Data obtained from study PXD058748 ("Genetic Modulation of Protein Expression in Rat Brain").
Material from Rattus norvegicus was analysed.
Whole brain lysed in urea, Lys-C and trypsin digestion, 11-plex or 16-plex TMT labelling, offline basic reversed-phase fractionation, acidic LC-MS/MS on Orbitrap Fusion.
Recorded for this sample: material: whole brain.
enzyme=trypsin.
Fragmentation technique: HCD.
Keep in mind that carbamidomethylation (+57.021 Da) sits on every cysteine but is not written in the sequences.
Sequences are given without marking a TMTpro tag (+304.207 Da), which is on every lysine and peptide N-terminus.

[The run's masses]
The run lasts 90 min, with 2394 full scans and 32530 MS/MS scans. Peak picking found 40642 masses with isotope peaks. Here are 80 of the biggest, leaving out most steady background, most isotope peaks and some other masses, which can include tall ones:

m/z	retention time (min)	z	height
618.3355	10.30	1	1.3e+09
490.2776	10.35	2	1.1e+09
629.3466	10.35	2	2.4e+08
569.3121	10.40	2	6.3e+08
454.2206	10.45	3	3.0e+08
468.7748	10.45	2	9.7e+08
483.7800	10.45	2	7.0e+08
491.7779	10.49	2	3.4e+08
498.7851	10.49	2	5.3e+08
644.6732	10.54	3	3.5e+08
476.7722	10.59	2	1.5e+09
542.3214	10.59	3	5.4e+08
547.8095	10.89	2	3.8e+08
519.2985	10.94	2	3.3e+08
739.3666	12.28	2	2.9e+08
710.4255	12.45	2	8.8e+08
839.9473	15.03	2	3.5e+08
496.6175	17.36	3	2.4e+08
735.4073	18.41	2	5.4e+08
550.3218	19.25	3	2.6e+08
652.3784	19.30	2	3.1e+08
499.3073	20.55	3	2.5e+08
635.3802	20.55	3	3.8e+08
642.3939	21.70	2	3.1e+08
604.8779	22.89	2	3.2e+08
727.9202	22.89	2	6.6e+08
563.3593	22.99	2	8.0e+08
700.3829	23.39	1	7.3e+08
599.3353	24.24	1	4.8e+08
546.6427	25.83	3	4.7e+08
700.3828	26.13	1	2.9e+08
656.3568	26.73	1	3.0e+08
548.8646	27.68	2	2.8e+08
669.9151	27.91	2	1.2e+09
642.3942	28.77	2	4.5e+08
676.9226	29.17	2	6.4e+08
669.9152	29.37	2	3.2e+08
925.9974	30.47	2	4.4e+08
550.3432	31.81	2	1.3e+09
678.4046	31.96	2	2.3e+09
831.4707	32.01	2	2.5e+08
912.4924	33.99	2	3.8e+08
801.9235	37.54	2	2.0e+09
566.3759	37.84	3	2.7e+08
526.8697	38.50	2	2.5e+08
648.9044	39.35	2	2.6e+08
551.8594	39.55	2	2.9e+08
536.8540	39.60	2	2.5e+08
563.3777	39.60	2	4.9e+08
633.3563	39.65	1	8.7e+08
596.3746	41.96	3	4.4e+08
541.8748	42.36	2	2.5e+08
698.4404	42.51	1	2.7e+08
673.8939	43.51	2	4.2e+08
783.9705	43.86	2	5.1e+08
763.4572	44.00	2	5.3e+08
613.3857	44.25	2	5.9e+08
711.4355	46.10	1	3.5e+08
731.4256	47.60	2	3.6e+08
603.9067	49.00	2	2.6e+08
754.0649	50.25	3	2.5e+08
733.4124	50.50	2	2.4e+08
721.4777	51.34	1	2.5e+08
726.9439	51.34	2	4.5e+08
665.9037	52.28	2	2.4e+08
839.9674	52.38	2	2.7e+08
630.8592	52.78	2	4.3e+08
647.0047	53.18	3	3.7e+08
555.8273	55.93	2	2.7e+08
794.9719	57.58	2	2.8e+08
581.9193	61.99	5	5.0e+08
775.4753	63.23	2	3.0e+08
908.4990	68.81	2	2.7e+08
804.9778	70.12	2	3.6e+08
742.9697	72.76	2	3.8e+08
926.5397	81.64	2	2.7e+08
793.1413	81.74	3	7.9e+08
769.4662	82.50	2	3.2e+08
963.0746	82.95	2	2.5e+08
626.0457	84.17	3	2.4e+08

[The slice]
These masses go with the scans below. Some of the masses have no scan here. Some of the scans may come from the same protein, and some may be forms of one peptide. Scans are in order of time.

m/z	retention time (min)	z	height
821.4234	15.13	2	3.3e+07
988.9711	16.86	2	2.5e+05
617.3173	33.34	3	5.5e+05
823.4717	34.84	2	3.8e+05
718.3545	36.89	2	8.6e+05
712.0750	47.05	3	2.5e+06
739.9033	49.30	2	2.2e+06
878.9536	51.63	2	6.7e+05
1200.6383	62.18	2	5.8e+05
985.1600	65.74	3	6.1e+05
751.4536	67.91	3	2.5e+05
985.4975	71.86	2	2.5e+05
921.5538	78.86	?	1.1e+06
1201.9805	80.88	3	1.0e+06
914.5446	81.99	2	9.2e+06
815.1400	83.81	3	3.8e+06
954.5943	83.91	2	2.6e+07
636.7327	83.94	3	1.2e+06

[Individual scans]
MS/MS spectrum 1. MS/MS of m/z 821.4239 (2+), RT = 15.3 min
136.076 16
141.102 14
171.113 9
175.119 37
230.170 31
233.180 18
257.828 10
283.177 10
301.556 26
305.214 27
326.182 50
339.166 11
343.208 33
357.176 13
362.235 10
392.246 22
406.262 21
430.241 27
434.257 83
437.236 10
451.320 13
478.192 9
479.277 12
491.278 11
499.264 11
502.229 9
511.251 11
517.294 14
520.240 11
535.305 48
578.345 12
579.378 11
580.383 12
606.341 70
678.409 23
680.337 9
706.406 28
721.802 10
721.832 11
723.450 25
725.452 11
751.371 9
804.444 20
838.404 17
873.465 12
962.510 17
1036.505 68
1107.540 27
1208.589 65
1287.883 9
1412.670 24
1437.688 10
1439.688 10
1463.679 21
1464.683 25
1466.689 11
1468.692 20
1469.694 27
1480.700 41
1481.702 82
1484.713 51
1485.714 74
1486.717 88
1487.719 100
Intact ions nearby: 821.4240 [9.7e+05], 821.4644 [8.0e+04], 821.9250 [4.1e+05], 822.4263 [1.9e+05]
Fragment annotation:
b1: 434.257
b3: 606.341
y10: 1036.505
y12: 1208.589
y3-17: 326.182
b2: 535.305
y1: 175.119
y3: 343.208
intact tag: 305.214
y11: 1107.540
y4: 430.241
a1: 406.262
b5: 804.444
b7: 962.510
y8: 838.404
immonium Y: 136.076
b2-18: 517.294
internal APTS: 357.176
a3: 578.345
b6-18: 873.465
internal PTSAY: 520.240
y5-18: 499.264
y7: 751.371
y6: 680.337
Possible peptides:
1. ETAPTSAYSSPAR 99%
From: Heat shock 70 kDa protein 12A (Hspa12a, A0A8I6A691)

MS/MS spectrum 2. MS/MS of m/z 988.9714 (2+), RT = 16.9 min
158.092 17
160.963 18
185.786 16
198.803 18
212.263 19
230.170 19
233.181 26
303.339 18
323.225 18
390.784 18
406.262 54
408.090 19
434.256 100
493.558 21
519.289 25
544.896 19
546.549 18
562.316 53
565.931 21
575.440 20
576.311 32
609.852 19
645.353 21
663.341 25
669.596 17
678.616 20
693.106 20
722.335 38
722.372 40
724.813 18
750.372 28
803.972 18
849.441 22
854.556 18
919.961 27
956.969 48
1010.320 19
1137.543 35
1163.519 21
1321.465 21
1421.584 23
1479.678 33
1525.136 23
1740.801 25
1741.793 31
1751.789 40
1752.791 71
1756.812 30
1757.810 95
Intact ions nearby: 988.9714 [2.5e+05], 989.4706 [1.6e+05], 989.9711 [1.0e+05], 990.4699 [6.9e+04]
Fragment annotation:
b1: 434.256
a1: 406.262
b2: 562.316
precursor-64^2: 956.969
y12: 1137.543
y15-64: 1479.678
y6: 576.311
y8: 750.372
y5: 519.289
y7: 663.341
y9: 849.441
y1-17: 158.092
Possible peptides:
1. EQMM[+15.9949]NSSVSSGSGSLR 60%
2. EQM[+15.9949]MNSSVSSGSGSLR 40%
The doubt is over which residue is modified.
From: a variant or close relative of Disks large homolog 1 (Dlg1, Q62696)

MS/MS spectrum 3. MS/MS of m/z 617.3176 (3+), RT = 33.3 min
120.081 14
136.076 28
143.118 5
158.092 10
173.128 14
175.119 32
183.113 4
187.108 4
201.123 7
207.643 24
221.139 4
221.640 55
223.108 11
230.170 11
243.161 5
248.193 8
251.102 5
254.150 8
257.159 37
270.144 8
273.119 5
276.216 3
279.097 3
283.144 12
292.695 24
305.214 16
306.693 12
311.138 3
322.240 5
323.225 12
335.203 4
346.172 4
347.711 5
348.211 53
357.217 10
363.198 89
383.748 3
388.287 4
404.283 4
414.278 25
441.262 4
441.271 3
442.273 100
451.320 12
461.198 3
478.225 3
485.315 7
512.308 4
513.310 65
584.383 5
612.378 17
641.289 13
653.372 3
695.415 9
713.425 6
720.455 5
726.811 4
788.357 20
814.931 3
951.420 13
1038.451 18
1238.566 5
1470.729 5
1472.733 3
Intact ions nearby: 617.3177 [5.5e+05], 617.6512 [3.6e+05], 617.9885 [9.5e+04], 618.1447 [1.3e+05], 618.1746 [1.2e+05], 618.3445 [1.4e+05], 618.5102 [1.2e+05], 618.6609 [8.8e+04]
Fragment annotation:
b1: 442.273
y3: 363.198
b2: 513.310
b1^2: 221.640
b4-18^2: 348.211
b2^2: 257.159
y1: 175.119
immonium Y: 136.076
a1: 414.278
y6: 788.357
y8: 1038.451
b3: 612.378
intact tag: 305.214
internal VT-28: 173.128
immonium F: 120.081
y7: 951.420
y5: 641.289
b3^2: 306.693
internal YF-28: 283.144
internal SY-28: 223.108
b4^2: 357.217
y1-17: 158.092
b4-18: 695.415
internal VT: 201.123
a2: 485.315
b4: 713.425
internal SY: 251.102
y10: 1238.566
a3: 584.383
b6-18^2: 441.262
internal VS: 187.108
y3-17: 346.172
internal VT-18: 183.113
y4: 478.225
internal YF: 311.138
y4-17: 461.198
internal YD: 279.097
Possible peptides:
1. HAVTVSYFYDSTR 99%
From: Homer protein homolog 1 (Homer1, Q9Z214)

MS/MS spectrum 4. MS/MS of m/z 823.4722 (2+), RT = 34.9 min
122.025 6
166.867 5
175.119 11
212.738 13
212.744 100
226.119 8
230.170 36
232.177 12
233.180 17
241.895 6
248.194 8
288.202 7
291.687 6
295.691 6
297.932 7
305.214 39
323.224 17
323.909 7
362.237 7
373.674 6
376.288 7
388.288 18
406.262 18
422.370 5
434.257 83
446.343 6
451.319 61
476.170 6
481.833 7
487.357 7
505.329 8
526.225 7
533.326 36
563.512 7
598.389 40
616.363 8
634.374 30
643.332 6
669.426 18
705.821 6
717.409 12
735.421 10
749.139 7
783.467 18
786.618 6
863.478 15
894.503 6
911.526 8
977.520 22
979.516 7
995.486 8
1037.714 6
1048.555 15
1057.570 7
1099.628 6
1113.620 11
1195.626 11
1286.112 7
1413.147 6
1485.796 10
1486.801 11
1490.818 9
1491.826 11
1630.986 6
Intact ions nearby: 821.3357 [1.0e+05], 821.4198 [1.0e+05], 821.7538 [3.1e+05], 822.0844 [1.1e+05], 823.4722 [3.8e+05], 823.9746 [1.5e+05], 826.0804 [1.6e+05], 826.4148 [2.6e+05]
Fragment annotation:
b1: 434.257
y1: 451.319
y2: 598.389
intact tag: 305.214
b2: 533.326
b3: 634.374
b6: 977.520
y4: 783.467
a1: 406.262
y3: 669.426
b5: 863.478
b7: 1048.555
b4-18: 717.409
y7: 1113.620
b8: 1195.626
b4: 735.421
b3-18: 616.363
a2: 505.329
y5: 911.526
y5-17: 894.503
Possible peptides:
1. EVTTQNAFK 99%
From: TatD DNase domain containing 3 (Tatdn3, M0R5U3)

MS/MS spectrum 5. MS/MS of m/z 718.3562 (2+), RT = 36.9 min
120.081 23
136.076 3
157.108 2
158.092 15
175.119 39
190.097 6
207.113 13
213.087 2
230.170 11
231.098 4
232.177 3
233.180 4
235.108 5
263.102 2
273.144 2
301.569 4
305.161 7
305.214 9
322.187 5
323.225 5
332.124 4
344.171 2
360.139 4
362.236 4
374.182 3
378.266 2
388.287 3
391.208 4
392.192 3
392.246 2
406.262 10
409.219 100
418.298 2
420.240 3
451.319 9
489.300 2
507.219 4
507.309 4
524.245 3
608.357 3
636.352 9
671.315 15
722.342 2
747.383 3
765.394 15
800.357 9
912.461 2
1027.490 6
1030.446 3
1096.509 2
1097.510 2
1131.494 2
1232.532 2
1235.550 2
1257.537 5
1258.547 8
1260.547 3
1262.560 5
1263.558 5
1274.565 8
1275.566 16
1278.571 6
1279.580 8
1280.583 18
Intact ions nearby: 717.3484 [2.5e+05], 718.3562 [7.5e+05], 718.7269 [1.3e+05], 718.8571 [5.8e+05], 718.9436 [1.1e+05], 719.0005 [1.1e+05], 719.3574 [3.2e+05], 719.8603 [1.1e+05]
Fragment annotation:
y3: 409.219
y1: 175.119
immonium F: 120.081
b4: 765.394
y5: 671.315
y1-17: 158.092
internal SF-28: 207.113
b1: 406.262
intact tag: 305.214
b3: 636.352
y6: 800.357
y2-17: 305.161
b6: 1027.490
internal SF: 235.108
y2: 322.187
y3-18: 391.208
internal TEE: 360.139
internal TE: 231.098
b2: 507.309
y4-17: 507.219
y4: 524.245
y8: 1030.446
a3: 608.357
y3-17: 392.192
b4-18: 747.383
internal FD: 263.102
b5: 912.461
b2-18: 489.300
b7-18+i: 1097.510
y1-18: 157.108
b7-18: 1096.509
a1: 378.266
internal TE-18: 213.087
Possible peptides:
1. TTEEFDSFR 99%
From: Guided entry of tail-anchored proteins factor CAMLG (Camlg, Q6DGG9)

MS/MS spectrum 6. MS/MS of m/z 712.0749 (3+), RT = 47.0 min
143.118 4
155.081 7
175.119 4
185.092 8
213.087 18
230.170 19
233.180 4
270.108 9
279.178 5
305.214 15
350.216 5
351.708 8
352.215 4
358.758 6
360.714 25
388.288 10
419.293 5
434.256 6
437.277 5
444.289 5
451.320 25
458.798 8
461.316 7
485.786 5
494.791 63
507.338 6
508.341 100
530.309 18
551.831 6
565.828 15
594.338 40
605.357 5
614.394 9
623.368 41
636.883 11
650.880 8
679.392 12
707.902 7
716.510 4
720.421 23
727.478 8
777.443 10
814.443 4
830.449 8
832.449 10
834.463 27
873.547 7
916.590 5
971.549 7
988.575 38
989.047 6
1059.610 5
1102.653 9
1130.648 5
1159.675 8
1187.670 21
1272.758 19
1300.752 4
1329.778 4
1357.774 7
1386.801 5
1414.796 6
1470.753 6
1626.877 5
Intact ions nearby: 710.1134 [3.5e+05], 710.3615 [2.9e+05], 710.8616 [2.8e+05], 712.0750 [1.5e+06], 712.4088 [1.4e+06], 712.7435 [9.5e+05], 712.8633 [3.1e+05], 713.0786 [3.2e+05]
Fragment annotation:
y2: 508.341
b6^2: 494.791
y3: 623.368
b9^2: 594.338
b6: 988.575
y6: 834.463
y4^2: 360.714
y1: 451.320
y4: 720.421
b9: 1187.670
a10: 1272.758
internal PD: 213.087
b7^2: 530.309
intact tag: 305.214
b8^2: 565.828
b11^2: 679.392
y5: 777.443
b3-17: 614.394
internal GPD: 270.108
a8: 1102.653
b10^2: 650.880
a9: 1159.675
b4-17: 727.478
y4-18^2: 351.708
internal PD-28: 185.092
b6-17: 971.549
b5: 873.547
b1: 461.316
b11: 1357.774
internal GP: 155.081
b12^2: 707.902
b12: 1414.796
b7: 1059.610
b8: 1130.648
y3-18: 605.357
b5^2: 437.277
a12: 1386.801
b14: 1626.877
b6-18^2: 485.786
b10: 1300.752
a11: 1329.778
Possible peptides:
1. RLGIEDAAGLGGPDGK 99%
From: Voltage-gated potassium channel KCNC2 (Kcnc2, P22462)

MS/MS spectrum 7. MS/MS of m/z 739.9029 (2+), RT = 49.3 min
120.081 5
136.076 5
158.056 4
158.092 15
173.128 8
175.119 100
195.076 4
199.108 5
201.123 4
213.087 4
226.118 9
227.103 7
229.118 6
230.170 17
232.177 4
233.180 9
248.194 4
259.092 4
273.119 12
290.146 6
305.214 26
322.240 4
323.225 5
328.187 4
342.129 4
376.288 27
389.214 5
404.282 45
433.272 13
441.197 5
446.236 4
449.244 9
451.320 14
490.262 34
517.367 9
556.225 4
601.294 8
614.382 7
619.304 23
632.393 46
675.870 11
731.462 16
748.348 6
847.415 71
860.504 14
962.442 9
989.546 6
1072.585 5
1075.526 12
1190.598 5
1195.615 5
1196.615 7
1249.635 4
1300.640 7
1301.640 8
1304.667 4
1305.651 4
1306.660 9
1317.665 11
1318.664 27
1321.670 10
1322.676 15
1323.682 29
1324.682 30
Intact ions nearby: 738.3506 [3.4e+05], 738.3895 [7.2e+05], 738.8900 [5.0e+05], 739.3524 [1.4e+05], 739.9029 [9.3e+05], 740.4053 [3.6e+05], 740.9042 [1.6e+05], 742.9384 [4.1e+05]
Fragment annotation:
y1: 175.119
y7: 847.415
b3: 632.393
b1: 404.282
y4: 490.262
a1: 376.288
intact tag: 305.214
y5: 619.304
b4: 731.462
y1-17: 158.092
b5: 860.504
y9: 1075.526
y2-17: 273.119
b2: 517.367
y8: 962.442
internal TV-28: 173.128
y5-18: 601.294
b3-18: 614.382
internal LD: 229.118
b6: 989.546
y2: 290.146
y6: 748.348
y3: 389.214
b7-18: 1072.585
internal LDV: 328.187
internal EE: 259.092
internal TV: 201.123
Possible peptides:
1. VLDVEETVDR 99%
From: Coiled-coil domain containing 85A (Ccdc85a, A0ABK0LS67)

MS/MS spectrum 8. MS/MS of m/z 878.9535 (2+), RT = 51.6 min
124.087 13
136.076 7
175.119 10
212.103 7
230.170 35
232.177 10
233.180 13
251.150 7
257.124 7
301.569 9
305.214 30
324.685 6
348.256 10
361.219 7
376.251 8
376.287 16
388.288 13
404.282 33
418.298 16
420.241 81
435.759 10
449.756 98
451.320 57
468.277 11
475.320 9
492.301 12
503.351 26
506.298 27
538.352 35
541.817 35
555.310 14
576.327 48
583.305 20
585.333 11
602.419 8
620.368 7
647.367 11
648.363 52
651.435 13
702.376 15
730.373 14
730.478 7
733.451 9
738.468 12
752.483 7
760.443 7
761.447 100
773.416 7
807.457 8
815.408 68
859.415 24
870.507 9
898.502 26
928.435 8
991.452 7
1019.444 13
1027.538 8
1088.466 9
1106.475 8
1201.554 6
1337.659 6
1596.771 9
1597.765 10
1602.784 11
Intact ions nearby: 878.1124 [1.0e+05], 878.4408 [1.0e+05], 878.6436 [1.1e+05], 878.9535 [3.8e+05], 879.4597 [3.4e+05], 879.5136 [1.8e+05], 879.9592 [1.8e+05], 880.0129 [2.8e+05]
Fragment annotation:
y5^2: 449.756
b1: 420.241
y1: 451.320
y2: 538.352
intact tag: 305.214
y5: 898.502
b4: 859.415
b2: 583.305
a3: 702.376
a2: 555.310
b3: 730.373
b5: 1019.444
y3: 651.435
y4: 738.468
b6-18: 1088.466
b6: 1106.475
y6: 1027.538
immonium Y: 136.076
a5: 991.452
b7-18: 1201.554
Possible peptides:
1. DYFECSLSK 99%
From: 3',5'-cyclic-AMP phosphodiesterase 4B (Pde4b, P14646)

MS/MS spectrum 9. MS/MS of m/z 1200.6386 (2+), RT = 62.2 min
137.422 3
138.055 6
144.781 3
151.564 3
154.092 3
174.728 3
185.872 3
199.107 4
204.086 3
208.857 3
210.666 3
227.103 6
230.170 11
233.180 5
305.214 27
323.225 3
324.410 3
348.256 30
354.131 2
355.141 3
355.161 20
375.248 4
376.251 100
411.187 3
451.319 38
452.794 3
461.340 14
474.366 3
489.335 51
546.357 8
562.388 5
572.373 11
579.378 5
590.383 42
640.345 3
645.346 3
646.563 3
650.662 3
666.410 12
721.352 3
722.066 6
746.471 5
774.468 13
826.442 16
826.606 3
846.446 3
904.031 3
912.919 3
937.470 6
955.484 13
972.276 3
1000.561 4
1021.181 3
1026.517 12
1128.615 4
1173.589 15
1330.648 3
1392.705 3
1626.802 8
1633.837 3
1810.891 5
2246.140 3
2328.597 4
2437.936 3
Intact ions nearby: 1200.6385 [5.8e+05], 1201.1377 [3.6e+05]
Fragment annotation:
b1: 376.251
b2: 489.335
b3: 590.383
y1: 451.319
a1: 348.256
intact tag: 305.214
internal PEQ: 355.161
y4: 826.442
y7: 1173.589
a2: 461.340
y5: 955.484
b5: 774.468
y3: 666.410
y6: 1026.517
b3-18: 572.373
y11: 1626.802
y5-18: 937.470
internal PE: 227.103
y13: 1810.891
a5: 746.471
a3: 562.388
y2: 579.378
internal TP: 199.107
b8: 1128.615
b7: 1000.561
internal PSPE: 411.187
Possible peptides:
1. AITPSPEQVFAECSQK 99%
From: Zinc finger ZZ-type and EF-hand domain containing 1 (Zzef1, D3ZG78)

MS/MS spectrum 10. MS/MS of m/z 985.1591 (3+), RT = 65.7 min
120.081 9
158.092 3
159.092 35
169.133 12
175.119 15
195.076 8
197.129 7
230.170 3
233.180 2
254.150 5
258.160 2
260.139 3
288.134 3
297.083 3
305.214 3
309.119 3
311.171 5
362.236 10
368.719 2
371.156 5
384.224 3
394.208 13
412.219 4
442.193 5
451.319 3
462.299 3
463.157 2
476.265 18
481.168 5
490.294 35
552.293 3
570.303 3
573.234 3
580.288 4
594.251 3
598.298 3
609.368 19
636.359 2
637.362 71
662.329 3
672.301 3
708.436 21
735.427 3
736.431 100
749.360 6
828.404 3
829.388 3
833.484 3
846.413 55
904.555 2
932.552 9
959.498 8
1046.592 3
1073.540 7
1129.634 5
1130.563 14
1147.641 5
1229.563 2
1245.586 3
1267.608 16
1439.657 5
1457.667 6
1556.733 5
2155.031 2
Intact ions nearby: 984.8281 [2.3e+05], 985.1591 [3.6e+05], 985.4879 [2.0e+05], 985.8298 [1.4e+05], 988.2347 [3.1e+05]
Fragment annotation:
b4: 736.431
b3: 637.362
y8: 846.413
immonium W: 159.092
b2: 490.294
a4: 708.436
a3: 609.368
y4: 476.265
y1: 175.119
y11: 1130.563
internal VP-28: 169.133
b1: 362.236
b6: 932.552
immonium F: 120.081
y9: 959.498
y10: 1073.540
internal VP: 197.129
y14-64: 1457.667
y7: 749.360
internal PVG: 254.150
b9: 1147.641
internal PSGE: 371.156
y15-64: 1556.733
b9-18: 1129.634
internal PVGG: 311.171
internal PSGEA: 442.193
internal NLPS: 412.219
a2: 462.299
intact tag: 305.214
y6: 662.329
y8-18: 828.404
internal TW: 288.134
b8: 1046.592
internal PSGEAM: 573.234
internal TW-28: 260.139
internal PVGGTW: 598.298
y12: 1245.586
b5: 833.484
y1-17: 158.092
y8-17: 829.388
a6: 904.555
Possible peptides:
1. GQFVPVGGTWVEM[+15.9949]DGNLPSGEAMVR 99%
From: Alpha-mannosidase 2C1 (Man2c1, P21139)

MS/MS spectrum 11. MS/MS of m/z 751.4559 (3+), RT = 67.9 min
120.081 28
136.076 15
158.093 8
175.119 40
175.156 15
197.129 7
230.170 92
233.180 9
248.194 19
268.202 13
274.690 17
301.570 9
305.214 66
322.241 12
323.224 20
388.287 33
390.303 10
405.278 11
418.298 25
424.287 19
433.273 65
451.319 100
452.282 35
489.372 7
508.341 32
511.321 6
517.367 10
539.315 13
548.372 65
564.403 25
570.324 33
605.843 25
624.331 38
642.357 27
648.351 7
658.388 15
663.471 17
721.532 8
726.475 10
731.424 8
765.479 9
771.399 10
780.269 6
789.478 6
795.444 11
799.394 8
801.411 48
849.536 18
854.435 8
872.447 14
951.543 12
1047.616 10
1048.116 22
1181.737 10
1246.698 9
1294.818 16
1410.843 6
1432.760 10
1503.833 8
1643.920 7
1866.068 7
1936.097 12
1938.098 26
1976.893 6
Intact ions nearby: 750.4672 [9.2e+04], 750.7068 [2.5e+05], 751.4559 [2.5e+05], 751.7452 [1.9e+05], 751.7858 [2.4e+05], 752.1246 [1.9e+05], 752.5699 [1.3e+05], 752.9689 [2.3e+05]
Fragment annotation:
y1: 451.319
intact tag: 305.214
b4: 801.411
b1: 452.282
immonium F: 120.081
y2: 564.403
a1: 424.287
y5: 849.536
y3: 663.471
a3: 658.388
b2: 539.315
b9^2: 795.444
y8^2: 726.475
a2: 511.321
Possible peptides:
1. FSFDLGKGEVIK 99%
From: Peptidyl-prolyl cis-trans isomerase FKBP4 (Fkbp4, Q9QVC8)

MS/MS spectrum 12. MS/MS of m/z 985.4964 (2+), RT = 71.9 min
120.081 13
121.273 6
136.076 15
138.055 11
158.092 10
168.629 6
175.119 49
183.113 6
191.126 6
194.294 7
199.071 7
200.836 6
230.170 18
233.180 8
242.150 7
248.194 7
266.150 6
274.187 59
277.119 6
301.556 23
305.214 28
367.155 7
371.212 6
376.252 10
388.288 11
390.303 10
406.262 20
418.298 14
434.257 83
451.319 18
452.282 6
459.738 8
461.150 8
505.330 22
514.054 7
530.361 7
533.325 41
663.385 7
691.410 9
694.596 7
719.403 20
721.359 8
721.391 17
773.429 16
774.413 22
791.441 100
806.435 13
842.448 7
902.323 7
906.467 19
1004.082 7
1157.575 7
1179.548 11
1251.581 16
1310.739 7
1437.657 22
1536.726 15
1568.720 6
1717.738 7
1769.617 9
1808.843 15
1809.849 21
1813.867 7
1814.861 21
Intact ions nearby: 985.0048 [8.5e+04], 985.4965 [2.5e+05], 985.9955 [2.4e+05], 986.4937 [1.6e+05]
Fragment annotation:
y6: 791.441
b1: 434.257
y2: 274.187
y1: 175.119
b2: 533.325
intact tag: 305.214
y6-17: 774.413
y11: 1437.657
a2: 505.330
a1: 406.262
b3: 719.403
y7: 906.467
y6-18: 773.429
y10: 1251.581
y12: 1536.726
b4: 806.435
immonium F: 120.081
b7: 1179.548
y1-17: 158.092
a3: 691.410
internal SEED: 461.150
y5: 663.385
internal QL: 242.150
internal FE: 277.119
Possible peptides:
1. EVWSEEDQLFEVR 99%
From: Telomeric repeat-binding factor (Terf2, D3ZJF7)

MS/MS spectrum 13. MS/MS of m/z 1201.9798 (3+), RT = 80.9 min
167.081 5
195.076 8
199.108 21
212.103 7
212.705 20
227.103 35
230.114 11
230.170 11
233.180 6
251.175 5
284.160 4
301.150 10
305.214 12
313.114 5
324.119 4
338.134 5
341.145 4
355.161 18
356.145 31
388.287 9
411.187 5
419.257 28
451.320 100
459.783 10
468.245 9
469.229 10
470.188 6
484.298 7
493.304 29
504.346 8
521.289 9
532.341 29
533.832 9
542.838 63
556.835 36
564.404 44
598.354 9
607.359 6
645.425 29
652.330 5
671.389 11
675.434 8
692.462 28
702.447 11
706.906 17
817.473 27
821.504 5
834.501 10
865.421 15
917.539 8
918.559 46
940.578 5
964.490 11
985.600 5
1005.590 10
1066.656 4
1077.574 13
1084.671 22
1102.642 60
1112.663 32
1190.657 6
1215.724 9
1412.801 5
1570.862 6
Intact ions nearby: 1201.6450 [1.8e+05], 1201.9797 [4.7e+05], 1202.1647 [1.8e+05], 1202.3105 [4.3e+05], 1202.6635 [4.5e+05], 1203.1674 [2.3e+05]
Fragment annotation:
y1: 451.320
y7: 1102.642
y5: 918.559
y2: 564.404
internal PE: 227.103
b8-64: 1112.663
internal PEE: 356.145
b2: 532.341
b3: 645.425
b1: 419.257
y3: 692.462
b5: 817.473
internal PE-28: 199.108
internal PEQ: 355.161
intact tag: 305.214
internal TQ: 230.114
b4: 702.447
y5^2: 459.783
y6: 1005.590
internal PEEL: 469.229
internal TQA: 301.150
y8: 1215.724
internal PEQL: 468.245
a2: 504.346
y3-17: 675.434
internal NP: 212.103
y11: 1570.862
internal NPEE: 470.188
y4: 821.504
internal PSPEQL: 652.330
internal PEE-18: 338.134
b11-64: 1412.801
internal PSPE: 411.187
internal NPE: 341.145
Possible peptides:
1. NILGDM[+15.9949]LVTQALDSQNPEELPSPEQLK 90%
From: Phosphoinositide phospholipase C (Plcd3, A0ABK0LMR7)

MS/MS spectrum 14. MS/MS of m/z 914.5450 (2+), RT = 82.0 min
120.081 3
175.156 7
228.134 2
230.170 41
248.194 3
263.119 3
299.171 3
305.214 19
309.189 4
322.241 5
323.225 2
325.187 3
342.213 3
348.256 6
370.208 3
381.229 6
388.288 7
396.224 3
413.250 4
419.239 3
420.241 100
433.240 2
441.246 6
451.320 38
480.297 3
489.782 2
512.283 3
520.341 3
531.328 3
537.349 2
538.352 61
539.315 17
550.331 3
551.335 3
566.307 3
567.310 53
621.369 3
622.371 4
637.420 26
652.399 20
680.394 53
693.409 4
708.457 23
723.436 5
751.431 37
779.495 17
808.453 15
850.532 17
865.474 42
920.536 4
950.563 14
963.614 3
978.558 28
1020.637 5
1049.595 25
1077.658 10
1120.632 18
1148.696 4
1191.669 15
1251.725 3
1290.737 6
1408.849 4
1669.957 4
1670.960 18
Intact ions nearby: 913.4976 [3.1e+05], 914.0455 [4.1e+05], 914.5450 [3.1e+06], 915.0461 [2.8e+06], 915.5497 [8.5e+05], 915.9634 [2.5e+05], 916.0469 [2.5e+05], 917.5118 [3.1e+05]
Fragment annotation:
b1: 420.241
y2: 538.352
b3: 680.394
b2: 567.310
b6: 865.474
y1: 451.320
b4: 751.431
b7: 978.558
y3: 637.420
b8: 1049.595
y4: 708.457
a3: 652.399
intact tag: 305.214
b9: 1120.632
a2: 539.315
y5: 779.495
y6: 850.532
b10: 1191.669
b5: 808.453
a7: 950.563
y9: 1077.658
b11: 1290.737
y8: 1020.637
a4: 723.436
y12: 1408.849
y10: 1148.696
y7: 963.614
internal LAGG: 299.171
y2-18: 520.341
immonium F: 120.081
internal GGI: 228.134
Possible peptides:
1. DFLAGGIAAAVSK 99%
From: ADP/ATP translocase 1 (Slc25a4, Q05962)

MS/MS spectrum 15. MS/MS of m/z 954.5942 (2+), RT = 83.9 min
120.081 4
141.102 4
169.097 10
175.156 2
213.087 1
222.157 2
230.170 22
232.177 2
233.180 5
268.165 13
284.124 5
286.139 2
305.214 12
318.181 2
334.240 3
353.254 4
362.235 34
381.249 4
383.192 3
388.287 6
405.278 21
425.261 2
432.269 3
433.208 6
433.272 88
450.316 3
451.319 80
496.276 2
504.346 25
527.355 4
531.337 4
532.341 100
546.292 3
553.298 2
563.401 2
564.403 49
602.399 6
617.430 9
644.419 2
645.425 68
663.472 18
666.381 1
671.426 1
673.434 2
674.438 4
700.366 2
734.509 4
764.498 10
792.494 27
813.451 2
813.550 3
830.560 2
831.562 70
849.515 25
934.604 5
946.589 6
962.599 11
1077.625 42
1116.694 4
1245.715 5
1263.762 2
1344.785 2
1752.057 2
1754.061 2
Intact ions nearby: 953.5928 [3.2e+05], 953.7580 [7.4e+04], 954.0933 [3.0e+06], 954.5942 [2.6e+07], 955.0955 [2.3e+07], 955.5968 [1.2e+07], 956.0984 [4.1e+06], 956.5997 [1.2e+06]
Fragment annotation:
b3: 532.341
b2: 433.272
y1: 451.319
y5: 831.562
b4: 645.425
y2: 564.403
b8: 1077.625
b1: 362.235
b5: 792.494
a3: 504.346
b6: 849.515
a2: 405.278
y3: 663.472
internal PAV: 268.165
intact tag: 305.214
b7: 962.599
internal PA: 169.097
a5: 764.498
a4: 617.430
internal FGLD: 433.208
y6: 946.589
a7: 934.604
internal DPA: 284.124
b10: 1245.715
immonium F: 120.081
internal PAVI: 381.249
y4: 734.509
y8: 1116.694
internal PA-28: 141.102
internal GLDP: 383.192
a1: 334.240
internal LFG: 318.181
b11: 1344.785
y9: 1263.762
internal GLD: 286.139
internal DP: 213.087
Possible peptides:
1. GAVLFGLDPAVIK 99%
From: Heat shock 70 kDa protein 12A (Hspa12a, A0A8I6A691)

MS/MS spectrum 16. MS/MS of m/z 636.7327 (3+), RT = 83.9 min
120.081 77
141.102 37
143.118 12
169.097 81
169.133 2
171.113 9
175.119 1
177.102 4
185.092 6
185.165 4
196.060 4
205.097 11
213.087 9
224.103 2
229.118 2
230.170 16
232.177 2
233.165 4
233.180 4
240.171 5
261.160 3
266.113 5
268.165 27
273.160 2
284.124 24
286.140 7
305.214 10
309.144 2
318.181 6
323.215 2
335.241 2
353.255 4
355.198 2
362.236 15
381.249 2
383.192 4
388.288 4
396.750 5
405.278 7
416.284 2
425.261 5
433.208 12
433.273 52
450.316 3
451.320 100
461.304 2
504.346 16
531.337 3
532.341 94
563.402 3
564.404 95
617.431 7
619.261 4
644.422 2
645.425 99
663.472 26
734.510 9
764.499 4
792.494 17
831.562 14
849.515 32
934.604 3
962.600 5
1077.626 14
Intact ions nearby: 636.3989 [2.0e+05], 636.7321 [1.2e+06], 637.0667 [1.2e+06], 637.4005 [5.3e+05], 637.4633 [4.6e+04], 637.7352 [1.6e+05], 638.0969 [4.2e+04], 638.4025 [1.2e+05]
Same neutral mass as scan 15, at another charge and at about the same time. Recurring here: that scan's b6, b7, b8, y1, y2, y3, y4 and y5.
Fragment annotation:
y1: 451.320
b4: 645.425
y2: 564.404
b3: 532.341
internal PA: 169.097
immonium F: 120.081
b2: 433.273
internal PA-28: 141.102
b6: 849.515
internal PAV: 268.165
y3: 663.472
internal DPA: 284.124
b5: 792.494
a3: 504.346
b1: 362.236
b8: 1077.626
y5: 831.562
internal FGLD: 433.208
internal AV-28: 143.118
internal FG: 205.097
intact tag: 305.214
internal AV: 171.113
y4: 734.510
internal DP: 213.087
internal GLD: 286.140
a2: 405.278
a4: 617.431
internal LFG: 318.181
internal DP-28: 185.092
b7: 962.600
a5: 764.499
internal GLDP: 383.192
internal FG-28: 177.102
internal LF-28: 233.165
internal LF: 261.160
a7: 934.604
y5^2: 416.284
internal LD: 229.118
internal PAVI: 381.249
Possible peptides:
1. GAVLFGLDPAVIK 99%
From: Heat shock 70 kDa protein 12A (Hspa12a, A0A8I6A691)

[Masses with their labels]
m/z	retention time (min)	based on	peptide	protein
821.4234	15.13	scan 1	ETAPTSAYSSPAR	Hspa12a
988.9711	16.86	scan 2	EQMM[+15.9949]NSSVSSGSGSLR (site uncertain)	a variant or close relative of Dlg1
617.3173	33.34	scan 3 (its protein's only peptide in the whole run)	HAVTVSYFYDSTR	Homer1 (rests on one peptide)
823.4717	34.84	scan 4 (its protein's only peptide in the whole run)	EVTTQNAFK	Tatdn3 (rests on one peptide)
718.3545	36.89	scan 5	TTEEFDSFR	Camlg
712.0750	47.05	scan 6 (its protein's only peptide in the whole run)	RLGIEDAAGLGGPDGK	Kcnc2 (rests on one peptide)
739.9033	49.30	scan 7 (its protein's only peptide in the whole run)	VLDVEETVDR	Ccdc85a (rests on one peptide)
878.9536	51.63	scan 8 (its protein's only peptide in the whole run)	DYFECSLSK	Pde4b (rests on one peptide)
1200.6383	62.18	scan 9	AITPSPEQVFAECSQK	Zzef1
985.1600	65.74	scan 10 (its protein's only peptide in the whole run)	GQFVPVGGTWVEM[+15.9949]DGNLPSGEAMVR	Man2c1 (rests on one peptide)
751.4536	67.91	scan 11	FSFDLGKGEVIK	Fkbp4
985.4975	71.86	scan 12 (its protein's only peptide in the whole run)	EVWSEEDQLFEVR	Terf2 (rests on one peptide)
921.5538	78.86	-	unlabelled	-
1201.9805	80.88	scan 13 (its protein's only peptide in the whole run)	NILGDM[+15.9949]LVTQALDSQNPEELPSPEQLK	Plcd3 (rests on one peptide)
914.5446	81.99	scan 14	DFLAGGIAAAVSK	Slc25a4
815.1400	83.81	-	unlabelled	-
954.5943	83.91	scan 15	GAVLFGLDPAVIK	Hspa12a
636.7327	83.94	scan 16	GAVLFGLDPAVIK	Hspa12a

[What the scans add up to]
- Scans 1, 15 and 16: 2 peptides of Heat shock 70 kDa protein 12A (Hspa12a, A0A8I6A691). These scans cover residues 31-43 and 533-545 of its 691 residues.